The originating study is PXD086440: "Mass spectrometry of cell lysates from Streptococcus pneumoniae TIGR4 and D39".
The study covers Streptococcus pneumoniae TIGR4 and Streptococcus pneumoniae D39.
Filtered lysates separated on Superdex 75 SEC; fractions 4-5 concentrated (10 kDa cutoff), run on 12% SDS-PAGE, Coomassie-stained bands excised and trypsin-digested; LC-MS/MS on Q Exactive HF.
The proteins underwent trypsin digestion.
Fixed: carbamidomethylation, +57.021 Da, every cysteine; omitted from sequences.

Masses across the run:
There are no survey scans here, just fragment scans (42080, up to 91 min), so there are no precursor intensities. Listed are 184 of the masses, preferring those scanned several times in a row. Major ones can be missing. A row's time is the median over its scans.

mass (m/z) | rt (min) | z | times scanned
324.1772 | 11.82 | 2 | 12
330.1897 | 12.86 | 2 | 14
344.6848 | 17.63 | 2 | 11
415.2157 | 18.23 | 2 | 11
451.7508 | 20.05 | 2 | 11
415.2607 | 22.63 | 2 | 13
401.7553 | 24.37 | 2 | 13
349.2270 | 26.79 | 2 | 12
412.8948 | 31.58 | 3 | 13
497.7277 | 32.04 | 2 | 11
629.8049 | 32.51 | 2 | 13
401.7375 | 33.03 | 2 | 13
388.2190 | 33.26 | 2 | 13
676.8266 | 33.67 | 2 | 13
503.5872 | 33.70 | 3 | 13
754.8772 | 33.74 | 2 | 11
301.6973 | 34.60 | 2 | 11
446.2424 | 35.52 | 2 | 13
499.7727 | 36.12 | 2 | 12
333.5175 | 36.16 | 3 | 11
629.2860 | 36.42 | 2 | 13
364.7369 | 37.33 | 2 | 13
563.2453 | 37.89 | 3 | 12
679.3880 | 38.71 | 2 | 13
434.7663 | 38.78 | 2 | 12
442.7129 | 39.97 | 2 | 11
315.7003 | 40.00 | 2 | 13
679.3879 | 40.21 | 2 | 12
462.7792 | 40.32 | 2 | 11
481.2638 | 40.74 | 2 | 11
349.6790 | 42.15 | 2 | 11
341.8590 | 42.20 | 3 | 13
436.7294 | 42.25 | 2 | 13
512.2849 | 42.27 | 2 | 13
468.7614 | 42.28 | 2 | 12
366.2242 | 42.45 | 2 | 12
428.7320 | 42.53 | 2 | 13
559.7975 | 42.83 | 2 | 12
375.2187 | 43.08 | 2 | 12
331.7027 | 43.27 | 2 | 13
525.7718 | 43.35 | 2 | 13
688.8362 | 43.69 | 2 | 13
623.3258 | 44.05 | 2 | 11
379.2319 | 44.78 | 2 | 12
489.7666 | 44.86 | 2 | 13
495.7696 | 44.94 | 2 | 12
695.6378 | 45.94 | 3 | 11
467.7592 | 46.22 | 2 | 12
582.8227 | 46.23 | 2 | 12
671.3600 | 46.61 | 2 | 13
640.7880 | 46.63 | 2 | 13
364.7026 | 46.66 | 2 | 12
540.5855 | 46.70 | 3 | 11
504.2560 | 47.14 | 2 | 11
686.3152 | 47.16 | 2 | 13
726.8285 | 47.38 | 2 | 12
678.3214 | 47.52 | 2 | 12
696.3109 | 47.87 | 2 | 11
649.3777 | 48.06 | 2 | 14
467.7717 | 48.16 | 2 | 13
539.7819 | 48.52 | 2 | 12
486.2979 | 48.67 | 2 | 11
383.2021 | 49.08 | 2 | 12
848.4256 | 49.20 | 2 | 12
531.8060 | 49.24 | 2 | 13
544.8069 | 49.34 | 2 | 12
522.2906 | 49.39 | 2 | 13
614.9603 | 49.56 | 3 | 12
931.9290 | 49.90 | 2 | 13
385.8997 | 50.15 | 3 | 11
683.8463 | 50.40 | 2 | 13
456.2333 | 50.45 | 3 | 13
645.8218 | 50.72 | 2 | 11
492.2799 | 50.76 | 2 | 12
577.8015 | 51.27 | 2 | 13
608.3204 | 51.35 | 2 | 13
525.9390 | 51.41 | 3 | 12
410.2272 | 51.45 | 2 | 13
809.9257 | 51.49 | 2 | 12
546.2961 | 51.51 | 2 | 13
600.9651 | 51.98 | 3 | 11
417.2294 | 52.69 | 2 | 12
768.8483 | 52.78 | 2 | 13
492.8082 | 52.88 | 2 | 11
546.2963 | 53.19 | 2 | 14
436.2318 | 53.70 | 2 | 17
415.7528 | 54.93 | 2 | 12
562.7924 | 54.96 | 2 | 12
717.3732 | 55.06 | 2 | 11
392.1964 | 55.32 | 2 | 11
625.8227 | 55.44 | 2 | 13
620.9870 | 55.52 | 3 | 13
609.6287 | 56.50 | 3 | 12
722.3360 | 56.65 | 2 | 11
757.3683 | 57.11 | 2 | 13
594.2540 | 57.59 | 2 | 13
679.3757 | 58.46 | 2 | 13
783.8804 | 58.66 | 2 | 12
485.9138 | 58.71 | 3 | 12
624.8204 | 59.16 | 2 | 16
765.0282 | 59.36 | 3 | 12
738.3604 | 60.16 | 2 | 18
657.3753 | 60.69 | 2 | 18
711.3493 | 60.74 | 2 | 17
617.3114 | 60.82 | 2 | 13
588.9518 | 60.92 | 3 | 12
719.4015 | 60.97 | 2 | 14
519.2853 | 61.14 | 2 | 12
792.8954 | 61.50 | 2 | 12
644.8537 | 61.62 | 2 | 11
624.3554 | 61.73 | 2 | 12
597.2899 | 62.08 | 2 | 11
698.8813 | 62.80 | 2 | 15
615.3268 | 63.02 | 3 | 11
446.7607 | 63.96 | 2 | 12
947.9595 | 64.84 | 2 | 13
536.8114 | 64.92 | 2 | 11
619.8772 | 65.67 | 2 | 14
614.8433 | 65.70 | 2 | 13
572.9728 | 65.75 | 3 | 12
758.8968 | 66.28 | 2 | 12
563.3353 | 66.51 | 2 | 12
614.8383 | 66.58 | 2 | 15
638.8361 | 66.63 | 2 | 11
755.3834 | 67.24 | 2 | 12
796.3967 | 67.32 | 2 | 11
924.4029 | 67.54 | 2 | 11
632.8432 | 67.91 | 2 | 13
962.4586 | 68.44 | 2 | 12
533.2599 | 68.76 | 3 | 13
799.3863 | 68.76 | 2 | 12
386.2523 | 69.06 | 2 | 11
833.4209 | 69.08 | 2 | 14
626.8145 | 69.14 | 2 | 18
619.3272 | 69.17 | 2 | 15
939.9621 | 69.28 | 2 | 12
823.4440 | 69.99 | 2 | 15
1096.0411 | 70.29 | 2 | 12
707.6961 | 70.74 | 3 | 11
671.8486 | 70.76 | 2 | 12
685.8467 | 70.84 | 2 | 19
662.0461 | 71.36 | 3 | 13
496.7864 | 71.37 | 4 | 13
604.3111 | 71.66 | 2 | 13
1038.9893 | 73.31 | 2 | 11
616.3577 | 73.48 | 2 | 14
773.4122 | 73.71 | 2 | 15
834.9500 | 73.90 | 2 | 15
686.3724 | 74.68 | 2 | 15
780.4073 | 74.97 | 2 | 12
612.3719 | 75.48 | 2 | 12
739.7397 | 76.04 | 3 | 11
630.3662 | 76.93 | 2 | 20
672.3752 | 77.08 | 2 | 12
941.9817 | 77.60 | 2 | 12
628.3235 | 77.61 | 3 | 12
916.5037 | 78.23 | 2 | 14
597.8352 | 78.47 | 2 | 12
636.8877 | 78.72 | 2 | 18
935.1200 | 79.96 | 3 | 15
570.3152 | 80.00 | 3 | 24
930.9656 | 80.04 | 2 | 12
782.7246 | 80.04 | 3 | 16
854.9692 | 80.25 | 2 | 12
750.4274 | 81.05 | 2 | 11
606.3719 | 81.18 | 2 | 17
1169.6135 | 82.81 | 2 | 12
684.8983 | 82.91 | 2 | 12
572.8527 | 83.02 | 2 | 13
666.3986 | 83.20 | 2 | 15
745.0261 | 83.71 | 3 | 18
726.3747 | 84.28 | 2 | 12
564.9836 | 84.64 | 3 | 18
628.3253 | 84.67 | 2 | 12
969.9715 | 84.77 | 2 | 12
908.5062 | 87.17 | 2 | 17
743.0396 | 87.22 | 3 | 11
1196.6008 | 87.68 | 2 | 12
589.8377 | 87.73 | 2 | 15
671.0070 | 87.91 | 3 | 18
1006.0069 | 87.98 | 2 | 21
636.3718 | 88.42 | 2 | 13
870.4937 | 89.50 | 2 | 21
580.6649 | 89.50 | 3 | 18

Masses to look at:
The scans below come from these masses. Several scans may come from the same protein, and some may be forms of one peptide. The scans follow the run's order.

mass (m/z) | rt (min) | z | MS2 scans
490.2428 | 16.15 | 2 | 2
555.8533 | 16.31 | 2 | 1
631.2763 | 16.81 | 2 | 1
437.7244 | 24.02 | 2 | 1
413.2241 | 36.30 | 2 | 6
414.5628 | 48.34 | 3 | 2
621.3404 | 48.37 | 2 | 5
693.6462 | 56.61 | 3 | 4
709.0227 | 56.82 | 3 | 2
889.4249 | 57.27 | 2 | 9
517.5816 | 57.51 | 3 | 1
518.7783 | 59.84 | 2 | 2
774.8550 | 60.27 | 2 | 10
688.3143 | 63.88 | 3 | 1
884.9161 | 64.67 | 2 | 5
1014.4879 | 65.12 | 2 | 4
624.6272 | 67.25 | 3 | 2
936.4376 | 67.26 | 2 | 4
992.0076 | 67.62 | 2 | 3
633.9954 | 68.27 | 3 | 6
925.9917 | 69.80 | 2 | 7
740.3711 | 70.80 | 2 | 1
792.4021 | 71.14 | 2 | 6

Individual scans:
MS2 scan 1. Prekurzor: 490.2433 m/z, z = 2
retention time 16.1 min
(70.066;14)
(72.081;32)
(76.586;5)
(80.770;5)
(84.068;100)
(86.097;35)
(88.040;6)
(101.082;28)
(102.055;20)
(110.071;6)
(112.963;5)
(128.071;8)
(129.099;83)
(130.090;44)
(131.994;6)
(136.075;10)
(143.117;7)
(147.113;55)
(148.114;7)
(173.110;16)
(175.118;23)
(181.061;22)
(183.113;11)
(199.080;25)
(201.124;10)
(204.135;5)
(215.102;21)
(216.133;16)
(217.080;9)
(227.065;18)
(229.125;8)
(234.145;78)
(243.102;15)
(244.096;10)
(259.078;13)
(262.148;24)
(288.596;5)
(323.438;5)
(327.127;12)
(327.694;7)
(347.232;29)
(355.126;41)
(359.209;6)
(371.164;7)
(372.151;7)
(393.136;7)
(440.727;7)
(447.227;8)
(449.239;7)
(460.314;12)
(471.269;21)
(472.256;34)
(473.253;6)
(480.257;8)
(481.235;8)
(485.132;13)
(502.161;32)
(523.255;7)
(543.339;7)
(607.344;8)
Call: EDQM(ox)LLSK, 85%; alternatively another sequence or form, 15%
Source protein: ATP-dependent zinc metalloprotease FtsH (ftsH, O69076)
Marked peaks: 147.113 = y1, 234.145 = y2, 347.232 = y3, 460.314 = y4, 607.344 = y5, 216.133 = y2-H2O, 227.065 = b2-H2O, 355.126 = b3-H2O, 502.161 = b4-H2O, 102.055 = a1, 217.080 = a2, 481.235 = prec-H2O 2+, 86.097 = Imm-L/I, 88.040 = Imm-D

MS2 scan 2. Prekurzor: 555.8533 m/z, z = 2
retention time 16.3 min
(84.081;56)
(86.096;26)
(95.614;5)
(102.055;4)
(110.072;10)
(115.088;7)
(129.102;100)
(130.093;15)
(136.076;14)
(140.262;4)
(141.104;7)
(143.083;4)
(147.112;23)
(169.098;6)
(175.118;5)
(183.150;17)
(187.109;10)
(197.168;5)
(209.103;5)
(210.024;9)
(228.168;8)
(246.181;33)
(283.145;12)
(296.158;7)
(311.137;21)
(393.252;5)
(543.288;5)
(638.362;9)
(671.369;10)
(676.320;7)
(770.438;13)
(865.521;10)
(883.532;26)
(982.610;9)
Call: KVLVGRPDVK, 99%
Source protein: ATP-dependent zinc metalloprotease FtsH (ftsH, O69076)
Marked peaks: 147.112 = y1, 246.181 = y2, 770.438 = y7, 883.532 = y8, 982.610 = y9, 228.168 = b2, 865.521 = b8, 129.102 = y1-H2O, 84.081 = Imm-K-NH3, 86.096 = Imm-L/I

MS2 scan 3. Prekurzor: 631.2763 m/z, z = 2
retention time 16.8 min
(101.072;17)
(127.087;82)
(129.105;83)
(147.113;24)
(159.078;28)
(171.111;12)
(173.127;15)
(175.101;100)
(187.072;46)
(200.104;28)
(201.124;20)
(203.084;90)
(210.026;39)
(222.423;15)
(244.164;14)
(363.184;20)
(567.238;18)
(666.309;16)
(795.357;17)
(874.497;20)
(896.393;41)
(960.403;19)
Call: AMVTEYGM(ox)SEK, 99%
Source protein: ATP-dependent zinc metalloprotease FtsH (ftsH, O69076)
Marked peaks: 147.113 = y1, 363.184 = y3, 567.238 = y5, 960.403 = y8, 203.084 = b2, 666.309 = y6-CH4SO, 896.393 = y8-CH4SO

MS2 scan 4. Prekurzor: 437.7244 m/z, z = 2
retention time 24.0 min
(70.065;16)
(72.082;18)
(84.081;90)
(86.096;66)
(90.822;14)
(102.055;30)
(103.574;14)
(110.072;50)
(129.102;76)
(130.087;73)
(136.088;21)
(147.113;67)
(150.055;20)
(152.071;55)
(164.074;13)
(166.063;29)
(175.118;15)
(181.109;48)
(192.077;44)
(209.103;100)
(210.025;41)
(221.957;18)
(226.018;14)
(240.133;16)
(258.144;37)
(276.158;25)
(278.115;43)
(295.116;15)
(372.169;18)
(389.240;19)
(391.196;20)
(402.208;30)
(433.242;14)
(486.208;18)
Call: AHYNLEK, 99%
Source protein: Ribosomal silencing factor RsfS (rsfS, Q97P97)
Marked peaks: 147.113 = y1, 276.158 = y2, 389.240 = y3, 402.208 = y6 2+, 209.103 = b2, 372.169 = b3, 486.208 = b4, 129.102 = y1-H2O, 130.087 = y1-NH3, 258.144 = y2-H2O, 181.109 = a2, 278.115 = int. YN, 391.196 = int. YNL, 84.081 = Imm-K-NH3, 86.096 = Imm-L/I, 102.055 = Imm-E, 110.072 = Imm-H

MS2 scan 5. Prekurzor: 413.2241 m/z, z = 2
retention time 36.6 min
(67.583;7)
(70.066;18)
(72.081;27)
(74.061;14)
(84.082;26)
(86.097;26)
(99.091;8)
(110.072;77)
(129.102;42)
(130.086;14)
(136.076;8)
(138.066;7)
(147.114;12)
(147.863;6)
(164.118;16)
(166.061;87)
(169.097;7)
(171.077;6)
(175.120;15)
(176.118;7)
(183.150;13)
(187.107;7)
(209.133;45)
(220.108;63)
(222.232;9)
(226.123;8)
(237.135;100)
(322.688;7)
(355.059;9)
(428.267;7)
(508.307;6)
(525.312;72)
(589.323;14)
Call: no confident match

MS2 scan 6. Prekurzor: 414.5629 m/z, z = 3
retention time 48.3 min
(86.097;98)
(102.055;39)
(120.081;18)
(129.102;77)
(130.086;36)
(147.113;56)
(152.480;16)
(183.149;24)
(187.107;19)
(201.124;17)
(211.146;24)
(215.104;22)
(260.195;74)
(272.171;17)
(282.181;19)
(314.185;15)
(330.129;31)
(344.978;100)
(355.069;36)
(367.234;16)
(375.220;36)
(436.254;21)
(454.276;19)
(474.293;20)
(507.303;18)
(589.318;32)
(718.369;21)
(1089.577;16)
Call: NKPLAEDVDLK, 99%
Source protein: ATP-dependent zinc metalloprotease FtsH (ftsH, O69076)
Marked peaks: 147.113 = y1, 260.195 = y2, 375.220 = y3, 474.293 = y4, 589.318 = y5, 718.369 = y6, 129.102 = y1-H2O, 130.086 = y1-NH3, 436.254 = b4-NH3, 507.303 = b5-NH3, 183.149 = int. PL-CO, 187.107 = int. DV-CO, 211.146 = int. PL, 215.104 = int. DV, 282.181 = int. PLA, 330.129 = int. DVD, 86.097 = Imm-L/I, 102.055 = Imm-E

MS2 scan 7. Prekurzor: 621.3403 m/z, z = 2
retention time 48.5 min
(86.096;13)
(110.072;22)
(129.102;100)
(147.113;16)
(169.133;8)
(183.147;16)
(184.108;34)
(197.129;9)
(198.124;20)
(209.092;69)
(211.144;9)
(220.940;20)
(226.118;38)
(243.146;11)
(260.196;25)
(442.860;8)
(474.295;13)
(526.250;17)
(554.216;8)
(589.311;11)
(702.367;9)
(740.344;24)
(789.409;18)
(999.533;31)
The same neutral mass as scan 6, in a different charge state and at about the same time. Recurring here: that scan's y1, y2, y4 and y5.
Call: NKPLAEDVDLK, 99%
Source protein: ATP-dependent zinc metalloprotease FtsH (ftsH, O69076)
Marked peaks: 147.113 = y1, 260.196 = y2, 474.295 = y4, 589.311 = y5, 789.409 = y7, 999.533 = y9, 243.146 = b2, 129.102 = y1-H2O, 226.118 = b2-NH3, 526.250 = int. PLAED, 86.096 = Imm-L/I

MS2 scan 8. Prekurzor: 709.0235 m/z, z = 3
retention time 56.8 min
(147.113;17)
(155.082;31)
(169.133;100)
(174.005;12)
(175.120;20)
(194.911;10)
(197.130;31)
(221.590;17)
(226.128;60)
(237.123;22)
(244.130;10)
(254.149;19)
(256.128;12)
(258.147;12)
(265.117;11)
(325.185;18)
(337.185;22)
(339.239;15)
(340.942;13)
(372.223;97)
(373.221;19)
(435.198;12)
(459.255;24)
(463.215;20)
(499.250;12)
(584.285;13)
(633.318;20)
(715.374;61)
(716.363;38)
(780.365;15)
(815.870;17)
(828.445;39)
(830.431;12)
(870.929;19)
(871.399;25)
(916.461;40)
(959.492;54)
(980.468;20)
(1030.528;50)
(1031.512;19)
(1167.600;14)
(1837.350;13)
Call: LGPVQYEGNHAMLGAQSPQK, 90%
Source protein: ATP-dependent zinc metalloprotease FtsH (ftsH, O69076)
Marked peaks: 147.113 = y1, 372.223 = y3, 459.255 = y4, 715.374 = y7, 828.445 = y8, 959.492 = y9, 1030.528 = y10, 1167.600 = y11, 815.870 = y15 2+, 258.147 = y2-NH3, 871.399 = y16-NH3 2+, 254.149 = int. GPV, 325.185 = int. PVQ

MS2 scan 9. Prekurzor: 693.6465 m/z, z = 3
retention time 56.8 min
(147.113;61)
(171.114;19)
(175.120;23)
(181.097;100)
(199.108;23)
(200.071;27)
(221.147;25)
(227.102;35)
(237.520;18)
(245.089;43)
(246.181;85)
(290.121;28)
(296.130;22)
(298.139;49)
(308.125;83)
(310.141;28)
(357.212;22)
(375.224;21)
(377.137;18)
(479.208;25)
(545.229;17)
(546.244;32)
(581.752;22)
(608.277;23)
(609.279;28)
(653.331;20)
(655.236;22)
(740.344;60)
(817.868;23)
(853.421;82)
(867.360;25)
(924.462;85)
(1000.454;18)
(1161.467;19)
Call: M(ox)PEAVEEESHALSYDEVK, 90%
Source protein: ATP-dependent zinc metalloprotease FtsH (ftsH, O69076)
Marked peaks: 147.113 = y1, 246.181 = y2, 375.224 = y3, 740.344 = y6, 853.421 = y7, 924.462 = y8, 817.868 = y14 2+, 357.212 = y3-H2O, 181.097 = b2-CH4SO, 310.141 = b3-CH4SO, 298.139 = int. PEA

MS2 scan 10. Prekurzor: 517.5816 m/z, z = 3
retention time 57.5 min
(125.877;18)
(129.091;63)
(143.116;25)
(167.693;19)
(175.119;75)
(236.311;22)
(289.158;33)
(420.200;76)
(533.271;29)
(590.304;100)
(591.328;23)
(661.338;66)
Call: EDM(ox)KEQLAGLMGGR, 90%
Source protein: ATP-dependent zinc metalloprotease FtsH (ftsH, O69076)
Marked peaks: 175.119 = y1, 289.158 = y3, 420.200 = y4, 590.304 = y6, 661.338 = y7

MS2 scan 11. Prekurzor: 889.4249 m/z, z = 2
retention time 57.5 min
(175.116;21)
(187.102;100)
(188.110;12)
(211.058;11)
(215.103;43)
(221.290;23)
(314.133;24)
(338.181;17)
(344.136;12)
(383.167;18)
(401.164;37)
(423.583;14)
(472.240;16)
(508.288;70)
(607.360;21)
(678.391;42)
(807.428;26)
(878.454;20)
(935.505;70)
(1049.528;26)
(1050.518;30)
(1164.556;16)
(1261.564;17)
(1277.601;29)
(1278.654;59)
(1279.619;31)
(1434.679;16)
Call: unidentified

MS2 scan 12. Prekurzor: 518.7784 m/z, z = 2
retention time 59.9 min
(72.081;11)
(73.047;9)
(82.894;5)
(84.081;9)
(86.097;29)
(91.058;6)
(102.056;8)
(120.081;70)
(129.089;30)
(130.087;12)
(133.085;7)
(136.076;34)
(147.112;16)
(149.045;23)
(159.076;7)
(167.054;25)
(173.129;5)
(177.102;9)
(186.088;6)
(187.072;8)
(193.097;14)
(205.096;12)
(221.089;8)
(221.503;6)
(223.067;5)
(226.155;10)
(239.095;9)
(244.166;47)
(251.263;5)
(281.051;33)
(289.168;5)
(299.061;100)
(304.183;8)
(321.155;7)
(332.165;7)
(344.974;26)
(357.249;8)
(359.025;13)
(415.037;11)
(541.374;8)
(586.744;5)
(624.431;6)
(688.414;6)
Call: AGGYM(ox)IALPK, 99%
Source protein: ATP-dependent zinc metalloprotease FtsH (ftsH, O69076)
Marked peaks: 147.112 = y1, 244.166 = y2, 357.249 = y3, 541.374 = y5, 688.414 = y6, 186.088 = b3, 130.087 = y1-NH3, 226.155 = y2-H2O, 332.165 = int. M(ox)IA, 84.081 = Imm-K-NH3, 86.097 = Imm-L/I, 136.076 = Imm-Y

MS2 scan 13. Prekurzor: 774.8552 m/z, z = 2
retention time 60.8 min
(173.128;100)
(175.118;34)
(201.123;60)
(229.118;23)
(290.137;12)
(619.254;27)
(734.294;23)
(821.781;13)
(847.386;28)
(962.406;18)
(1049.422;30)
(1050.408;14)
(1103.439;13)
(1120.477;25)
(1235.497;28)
Call: SIIDASDIDEAEDR, 99%
Source protein: ATP-dependent zinc metalloprotease FtsH (ftsH, O69076)
Marked peaks: 175.118 = y1, 734.294 = y6, 847.386 = y7, 962.406 = y8, 1049.422 = y9, 1120.477 = y10, 1235.497 = y11, 201.123 = b2, 1103.439 = y10-NH3, 173.128 = a2, 229.118 = int. ID

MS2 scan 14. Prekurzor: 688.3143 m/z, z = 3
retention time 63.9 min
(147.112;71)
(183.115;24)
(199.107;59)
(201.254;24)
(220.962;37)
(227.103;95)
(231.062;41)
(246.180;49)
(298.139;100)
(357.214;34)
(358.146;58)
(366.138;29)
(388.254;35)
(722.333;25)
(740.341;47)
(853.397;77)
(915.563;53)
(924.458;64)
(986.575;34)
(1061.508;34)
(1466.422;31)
Relative to scan 9, the neutral mass is about 16.00 Da lighter. Recurring here: scan 9's y1, y2, y6 and y8.
Call: MPEAVEEESHALSYDEVK, 90%
Source protein: ATP-dependent zinc metalloprotease FtsH (ftsH, O69076)
Marked peaks: 147.112 = y1, 246.180 = y2, 740.341 = y6, 924.458 = y8, 1061.508 = y9, 853.397 = y15 2+, 358.146 = b3, 357.214 = y3-H2O, 722.333 = y6-H2O, 199.107 = int. PE-CO, 227.103 = int. PE, 298.139 = int. PEA

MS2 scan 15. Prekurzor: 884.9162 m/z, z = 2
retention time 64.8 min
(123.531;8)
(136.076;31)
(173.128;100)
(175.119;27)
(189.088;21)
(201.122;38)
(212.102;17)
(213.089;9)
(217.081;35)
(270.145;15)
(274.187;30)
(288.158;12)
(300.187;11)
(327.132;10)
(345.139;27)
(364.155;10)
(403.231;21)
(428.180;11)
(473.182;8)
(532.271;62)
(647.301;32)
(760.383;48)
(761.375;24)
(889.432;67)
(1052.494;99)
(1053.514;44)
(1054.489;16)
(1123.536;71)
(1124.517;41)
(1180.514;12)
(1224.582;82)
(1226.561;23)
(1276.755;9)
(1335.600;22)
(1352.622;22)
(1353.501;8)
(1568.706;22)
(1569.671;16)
Call: SISEQTAYEIDEEVR, 99%
Source protein: ATP-dependent zinc metalloprotease FtsH (ftsH, O69076)
Marked peaks: 175.119 = y1, 274.187 = y2, 403.231 = y3, 532.271 = y4, 647.301 = y5, 760.383 = y6, 889.432 = y7, 1052.494 = y8, 1123.536 = y9, 1224.582 = y10, 1352.622 = y11, 1568.706 = y13, 201.122 = b2, 288.158 = b3, 1335.600 = y11-NH3, 270.145 = b3-H2O, 173.128 = a2, 189.088 = int. SE-CO, 217.081 = int. SE, 327.132 = int. SEQ-H2O, 345.139 = int. SEQ, 136.076 = Imm-Y

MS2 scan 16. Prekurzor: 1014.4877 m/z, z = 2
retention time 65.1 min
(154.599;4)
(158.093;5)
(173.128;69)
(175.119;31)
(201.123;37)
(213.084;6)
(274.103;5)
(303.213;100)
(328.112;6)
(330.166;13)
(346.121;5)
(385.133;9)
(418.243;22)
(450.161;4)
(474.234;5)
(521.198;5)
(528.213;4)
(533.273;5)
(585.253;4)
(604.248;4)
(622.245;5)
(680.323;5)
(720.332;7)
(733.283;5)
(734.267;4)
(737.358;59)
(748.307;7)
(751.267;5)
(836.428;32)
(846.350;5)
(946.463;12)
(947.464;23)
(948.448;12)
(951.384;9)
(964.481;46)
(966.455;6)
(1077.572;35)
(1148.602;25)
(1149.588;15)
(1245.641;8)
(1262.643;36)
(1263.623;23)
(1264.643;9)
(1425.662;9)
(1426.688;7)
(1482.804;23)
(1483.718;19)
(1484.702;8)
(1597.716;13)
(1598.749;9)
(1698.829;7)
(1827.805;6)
Call: TVETDGYNAIQVGFDDKR, 99%
Source protein: Large ribosomal subunit protein uL3 (rplC, Q04MN6)
Marked peaks: 175.119 = y1, 303.213 = y2, 418.243 = y3, 533.273 = y4, 680.323 = y5, 737.358 = y6, 836.428 = y7, 964.481 = y8, 1077.572 = y9, 1148.602 = y10, 1262.643 = y11, 1698.829 = y15, 201.123 = b2, 330.166 = b3, 158.093 = y1-NH3, 720.332 = y6-NH3, 946.463 = y8-H2O, 947.464 = y8-NH3, 1245.641 = y11-NH3, 585.253 = b6-H2O, 748.307 = b7-H2O, 173.128 = a2, 274.103 = int. TDG, 450.161 = int. DGYN

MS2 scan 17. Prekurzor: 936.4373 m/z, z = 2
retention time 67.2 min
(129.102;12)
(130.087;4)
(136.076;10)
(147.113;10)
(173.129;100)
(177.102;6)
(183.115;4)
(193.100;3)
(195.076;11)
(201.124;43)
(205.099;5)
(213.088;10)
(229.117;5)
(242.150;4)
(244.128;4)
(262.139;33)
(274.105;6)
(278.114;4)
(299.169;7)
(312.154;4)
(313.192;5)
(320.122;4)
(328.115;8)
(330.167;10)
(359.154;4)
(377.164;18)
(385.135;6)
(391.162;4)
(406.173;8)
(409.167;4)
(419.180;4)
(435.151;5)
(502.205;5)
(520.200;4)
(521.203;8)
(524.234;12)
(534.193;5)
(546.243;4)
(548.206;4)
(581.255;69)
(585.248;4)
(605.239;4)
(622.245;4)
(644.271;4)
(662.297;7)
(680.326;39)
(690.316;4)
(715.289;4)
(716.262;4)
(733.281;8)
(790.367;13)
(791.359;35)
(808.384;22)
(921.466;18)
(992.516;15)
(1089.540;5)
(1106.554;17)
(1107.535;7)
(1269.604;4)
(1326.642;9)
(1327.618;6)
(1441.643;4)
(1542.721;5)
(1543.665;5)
Compared with scan 16, this peptide measures about 156.10 Da lighter. Shared peaks include that scan's b2 and b3. Shifted by that mass: that scan's y2 to 147.113 (y1 here), y3 to 262.139 (y2 here), y4 to 377.164 (y3 here), y5 to 524.234 (y4 here), y6 to 581.255 (y5 here).
Call: TVETDGYNAIQVGFDDK, 99%
Source protein: Large ribosomal subunit protein uL3 (rplC, Q04MN6)
Marked peaks: 147.113 = y1, 262.139 = y2, 377.164 = y3, 524.234 = y4, 581.255 = y5, 680.326 = y6, 808.384 = y7, 921.466 = y8, 992.516 = y9, 1106.554 = y10, 1269.604 = y11, 1326.642 = y12, 1441.643 = y13, 1542.721 = y14, 201.124 = b2, 330.167 = b3, 546.243 = b5, 129.102 = y1-H2O, 130.087 = y1-NH3, 244.128 = y2-H2O, 359.154 = y3-H2O, 790.367 = y7-H2O, 791.359 = y7-NH3, 1089.540 = y10-NH3, 183.115 = b2-H2O, 312.154 = b3-H2O, 585.248 = b6-H2O, 173.129 = a2, 177.102 = int. GF-CO, 205.099 = int. GF, 229.117 = int. VE, 242.150 = int. IQ, 274.105 = int. TDG, 278.114 = int. YN, 299.169 = int. NAI, 320.122 = int. GFD, 406.173 = int. GYNA, 435.151 = int. GFDD, 136.076 = Imm-Y

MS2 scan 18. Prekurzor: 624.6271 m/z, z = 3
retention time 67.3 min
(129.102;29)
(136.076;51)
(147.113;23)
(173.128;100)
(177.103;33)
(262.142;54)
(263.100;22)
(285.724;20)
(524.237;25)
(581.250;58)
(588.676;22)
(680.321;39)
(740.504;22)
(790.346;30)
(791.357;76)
The same neutral mass as scan 17, at another charge and at about the same time. The peaks in common include scan 17's y1, y2, y4, y5 and y6.
Call: TVETDGYNAIQVGFDDK, 90%
Source protein: Large ribosomal subunit protein uL3 (rplC, Q04MN6)
Marked peaks: 147.113 = y1, 262.142 = y2, 524.237 = y4, 581.250 = y5, 680.321 = y6, 129.102 = y1-H2O, 791.357 = y7-NH3, 173.128 = a2, 263.100 = int. FD, 136.076 = Imm-Y

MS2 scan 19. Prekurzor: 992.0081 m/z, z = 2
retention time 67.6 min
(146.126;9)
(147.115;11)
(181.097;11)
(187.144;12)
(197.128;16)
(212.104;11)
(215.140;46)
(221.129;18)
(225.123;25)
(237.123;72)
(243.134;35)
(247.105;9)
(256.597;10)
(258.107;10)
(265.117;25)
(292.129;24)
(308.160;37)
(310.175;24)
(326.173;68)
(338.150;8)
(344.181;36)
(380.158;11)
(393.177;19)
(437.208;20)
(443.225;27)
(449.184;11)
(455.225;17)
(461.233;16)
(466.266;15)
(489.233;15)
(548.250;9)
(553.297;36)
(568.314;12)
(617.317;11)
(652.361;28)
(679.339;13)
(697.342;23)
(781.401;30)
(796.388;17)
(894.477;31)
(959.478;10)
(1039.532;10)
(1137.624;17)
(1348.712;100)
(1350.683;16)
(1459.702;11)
Call: ELTYQPNGSVIEVSGVYK, 99%
Source protein: ATP-dependent zinc metalloprotease FtsH (ftsH, O69076)
Marked peaks: 147.115 = y1, 310.175 = y2, 466.266 = y4, 553.297 = y5, 652.361 = y6, 781.401 = y7, 1137.624 = y11, 1348.712 = y13, 243.134 = b2, 344.181 = b3, 617.317 = y12-H2O 2+, 225.123 = b2-H2O, 326.173 = b3-H2O, 489.233 = b4-H2O, 215.140 = a2, 212.104 = int. PN, 237.123 = int. TY-CO, 265.117 = int. TY, 292.129 = int. YQ, 393.177 = int. TYQ, 455.225 = int. PNGSV

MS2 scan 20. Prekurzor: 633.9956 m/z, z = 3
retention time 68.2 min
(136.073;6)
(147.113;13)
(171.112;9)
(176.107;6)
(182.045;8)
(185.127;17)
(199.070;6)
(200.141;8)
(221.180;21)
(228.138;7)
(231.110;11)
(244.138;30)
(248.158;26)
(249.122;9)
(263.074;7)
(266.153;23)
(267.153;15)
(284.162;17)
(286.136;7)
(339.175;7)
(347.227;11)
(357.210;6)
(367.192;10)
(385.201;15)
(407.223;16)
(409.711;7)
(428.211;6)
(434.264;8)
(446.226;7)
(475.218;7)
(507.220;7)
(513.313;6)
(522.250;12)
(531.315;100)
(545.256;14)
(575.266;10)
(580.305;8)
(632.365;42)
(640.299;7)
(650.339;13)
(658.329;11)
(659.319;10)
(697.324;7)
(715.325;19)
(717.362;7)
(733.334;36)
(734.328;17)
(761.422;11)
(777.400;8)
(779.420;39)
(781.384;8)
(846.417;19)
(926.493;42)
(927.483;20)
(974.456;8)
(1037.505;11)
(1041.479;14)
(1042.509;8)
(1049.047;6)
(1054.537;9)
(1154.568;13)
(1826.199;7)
Call: TSKEETGIQFFTPSVTK, 99%
Source protein: ATP-dependent zinc metalloprotease FtsH (ftsH, O69076)
Marked peaks: 147.113 = y1, 248.158 = y2, 347.227 = y3, 434.264 = y4, 531.315 = y5, 632.365 = y6, 779.420 = y7, 926.493 = y8, 1054.537 = y9, 446.226 = b4, 575.266 = b5, 733.334 = b7, 846.417 = b8, 513.313 = y5-H2O, 761.422 = y7-H2O, 428.211 = b4-H2O, 715.325 = b7-H2O, 171.112 = int. GI, 231.110 = int. FT-H2O, 249.122 = int. FT, 284.162 = int. PSV, 286.136 = int. TPS

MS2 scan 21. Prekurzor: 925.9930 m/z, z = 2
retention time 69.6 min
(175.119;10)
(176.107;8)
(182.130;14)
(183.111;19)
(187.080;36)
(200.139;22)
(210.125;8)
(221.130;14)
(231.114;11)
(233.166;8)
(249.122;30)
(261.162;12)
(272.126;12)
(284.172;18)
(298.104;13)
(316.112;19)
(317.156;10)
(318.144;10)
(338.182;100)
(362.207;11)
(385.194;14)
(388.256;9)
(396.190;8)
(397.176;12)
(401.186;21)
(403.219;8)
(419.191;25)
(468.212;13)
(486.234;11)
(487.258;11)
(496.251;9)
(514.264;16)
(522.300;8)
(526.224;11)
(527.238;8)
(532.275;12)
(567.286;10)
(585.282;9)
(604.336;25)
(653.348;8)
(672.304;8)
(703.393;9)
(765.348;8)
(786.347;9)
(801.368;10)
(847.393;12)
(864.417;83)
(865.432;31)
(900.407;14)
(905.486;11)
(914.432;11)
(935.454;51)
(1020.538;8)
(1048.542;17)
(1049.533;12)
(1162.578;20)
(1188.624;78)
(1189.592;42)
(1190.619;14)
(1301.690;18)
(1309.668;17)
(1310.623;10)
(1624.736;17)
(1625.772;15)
Call: FTSTILPADTTVSELQK, 99%
Source protein: ATP-dependent zinc metalloprotease FtsH (ftsH, O69076)
Marked peaks: 388.256 = y3, 604.336 = y5, 703.393 = y6, 905.486 = y8, 1020.538 = y9, 1188.624 = y11, 1301.690 = y12, 249.122 = b2, 231.114 = b2-H2O, 318.144 = b3-H2O, 419.191 = b4-H2O, 532.275 = b5-H2O, 221.130 = a2, 403.219 = int. TSTI
Likely co-fragmented peptide: QVGEEFNLAPNSLDYR (2+, m/z 926.45): 175.119 = y1, 338.182 = y2, 864.417 = y7, 935.454 = y8, 1048.542 = y9, 1162.578 = y10

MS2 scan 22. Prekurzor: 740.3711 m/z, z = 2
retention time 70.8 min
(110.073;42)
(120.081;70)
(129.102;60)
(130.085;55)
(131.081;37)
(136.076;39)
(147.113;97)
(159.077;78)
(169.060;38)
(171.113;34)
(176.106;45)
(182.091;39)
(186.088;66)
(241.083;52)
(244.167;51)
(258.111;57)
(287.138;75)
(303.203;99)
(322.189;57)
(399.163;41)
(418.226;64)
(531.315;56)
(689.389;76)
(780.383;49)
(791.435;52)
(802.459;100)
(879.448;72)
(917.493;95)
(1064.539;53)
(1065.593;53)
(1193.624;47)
Call: TGQEFDLSAIDGVK, 99%
Source protein: Pyrimidine-nucleoside phosphorylase (pdp, A0A0H2ZPY7)
Marked peaks: 147.113 = y1, 303.203 = y3, 418.226 = y4, 531.315 = y5, 689.389 = y7, 802.459 = y8, 917.493 = y9, 1193.624 = y11, 159.077 = b2, 287.138 = b3, 129.102 = y1-H2O, 130.085 = y1-NH3, 131.081 = a2, 186.088 = int. GQ, 258.111 = int. QE, 120.081 = Imm-F

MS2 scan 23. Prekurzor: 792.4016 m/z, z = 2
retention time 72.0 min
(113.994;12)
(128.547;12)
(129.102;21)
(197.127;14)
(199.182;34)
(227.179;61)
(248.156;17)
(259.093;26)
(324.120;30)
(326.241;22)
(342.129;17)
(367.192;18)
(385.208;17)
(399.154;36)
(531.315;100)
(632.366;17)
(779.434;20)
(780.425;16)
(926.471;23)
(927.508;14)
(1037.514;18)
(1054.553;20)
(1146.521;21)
Against scan 20, the neutral mass is about 316.18 Da lighter. Shared peaks include that scan's y2, y5, y6, y7 and y9. Shifted by that mass: that scan's b5 to 259.093 (b2 here).
Call: EETGIQFFTPSVTK, 90%
Source protein: ATP-dependent zinc metalloprotease FtsH (ftsH, O69076)
Marked peaks: 248.156 = y2, 531.315 = y5, 632.366 = y6, 779.434 = y7, 1054.553 = y9, 259.093 = b2, 129.102 = y1-H2O, 1037.514 = y9-NH3, 342.129 = b3-H2O, 399.154 = b4-H2O, 385.208 = int. TPSV

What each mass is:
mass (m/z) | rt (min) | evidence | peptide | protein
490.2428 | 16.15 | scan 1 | EDQM(ox)LLSK | ftsH
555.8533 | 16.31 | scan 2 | KVLVGRPDVK | ftsH
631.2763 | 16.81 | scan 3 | AMVTEYGM(ox)SEK | ftsH
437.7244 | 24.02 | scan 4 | AHYNLEK | rsfS
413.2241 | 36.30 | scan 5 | unlabelled | -
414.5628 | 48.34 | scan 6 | NKPLAEDVDLK | ftsH
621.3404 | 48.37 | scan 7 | NKPLAEDVDLK | ftsH
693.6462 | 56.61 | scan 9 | M(ox)PEAVEEESHALSYDEVK | ftsH
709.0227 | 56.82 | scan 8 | LGPVQYEGNHAMLGAQSPQK | ftsH
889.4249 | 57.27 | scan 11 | unlabelled | -
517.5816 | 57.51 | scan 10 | EDM(ox)KEQLAGLMGGR | ftsH
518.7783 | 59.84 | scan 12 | AGGYM(ox)IALPK | ftsH
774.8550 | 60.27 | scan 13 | SIIDASDIDEAEDR | ftsH
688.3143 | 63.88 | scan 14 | MPEAVEEESHALSYDEVK | ftsH
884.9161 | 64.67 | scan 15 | SISEQTAYEIDEEVR | ftsH
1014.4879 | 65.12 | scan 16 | TVETDGYNAIQVGFDDKR | rplC
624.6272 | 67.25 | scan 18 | TVETDGYNAIQVGFDDK | rplC
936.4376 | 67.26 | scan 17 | TVETDGYNAIQVGFDDK | rplC
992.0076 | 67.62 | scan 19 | ELTYQPNGSVIEVSGVYK | ftsH
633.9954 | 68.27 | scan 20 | TSKEETGIQFFTPSVTK | ftsH
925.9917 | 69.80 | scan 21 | FTSTILPADTTVSELQK | ftsH
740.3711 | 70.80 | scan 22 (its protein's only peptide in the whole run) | TGQEFDLSAIDGVK | pdp (rests on one peptide)
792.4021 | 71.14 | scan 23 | EETGIQFFTPSVTK | ftsH

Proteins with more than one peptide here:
- Scans 1, 2, 3, 6, 7, 8, 9, 10, 12, 13, 14, 15, 19, 20, 21 and 23: 14 peptides of ATP-dependent zinc metalloprotease FtsH (ftsH, O69076). These scans cover residues 57-74, 78-94, 98-114, 351-360, 372-382, 413-426, 477-508, 535-580 and 628-645 of its 652 residues.
- Scans 16, 17 and 18: 2 peptides of Large ribosomal subunit protein uL3 (rplC, Q04MN6). These scans cover residues 40-57 of its 208 residues.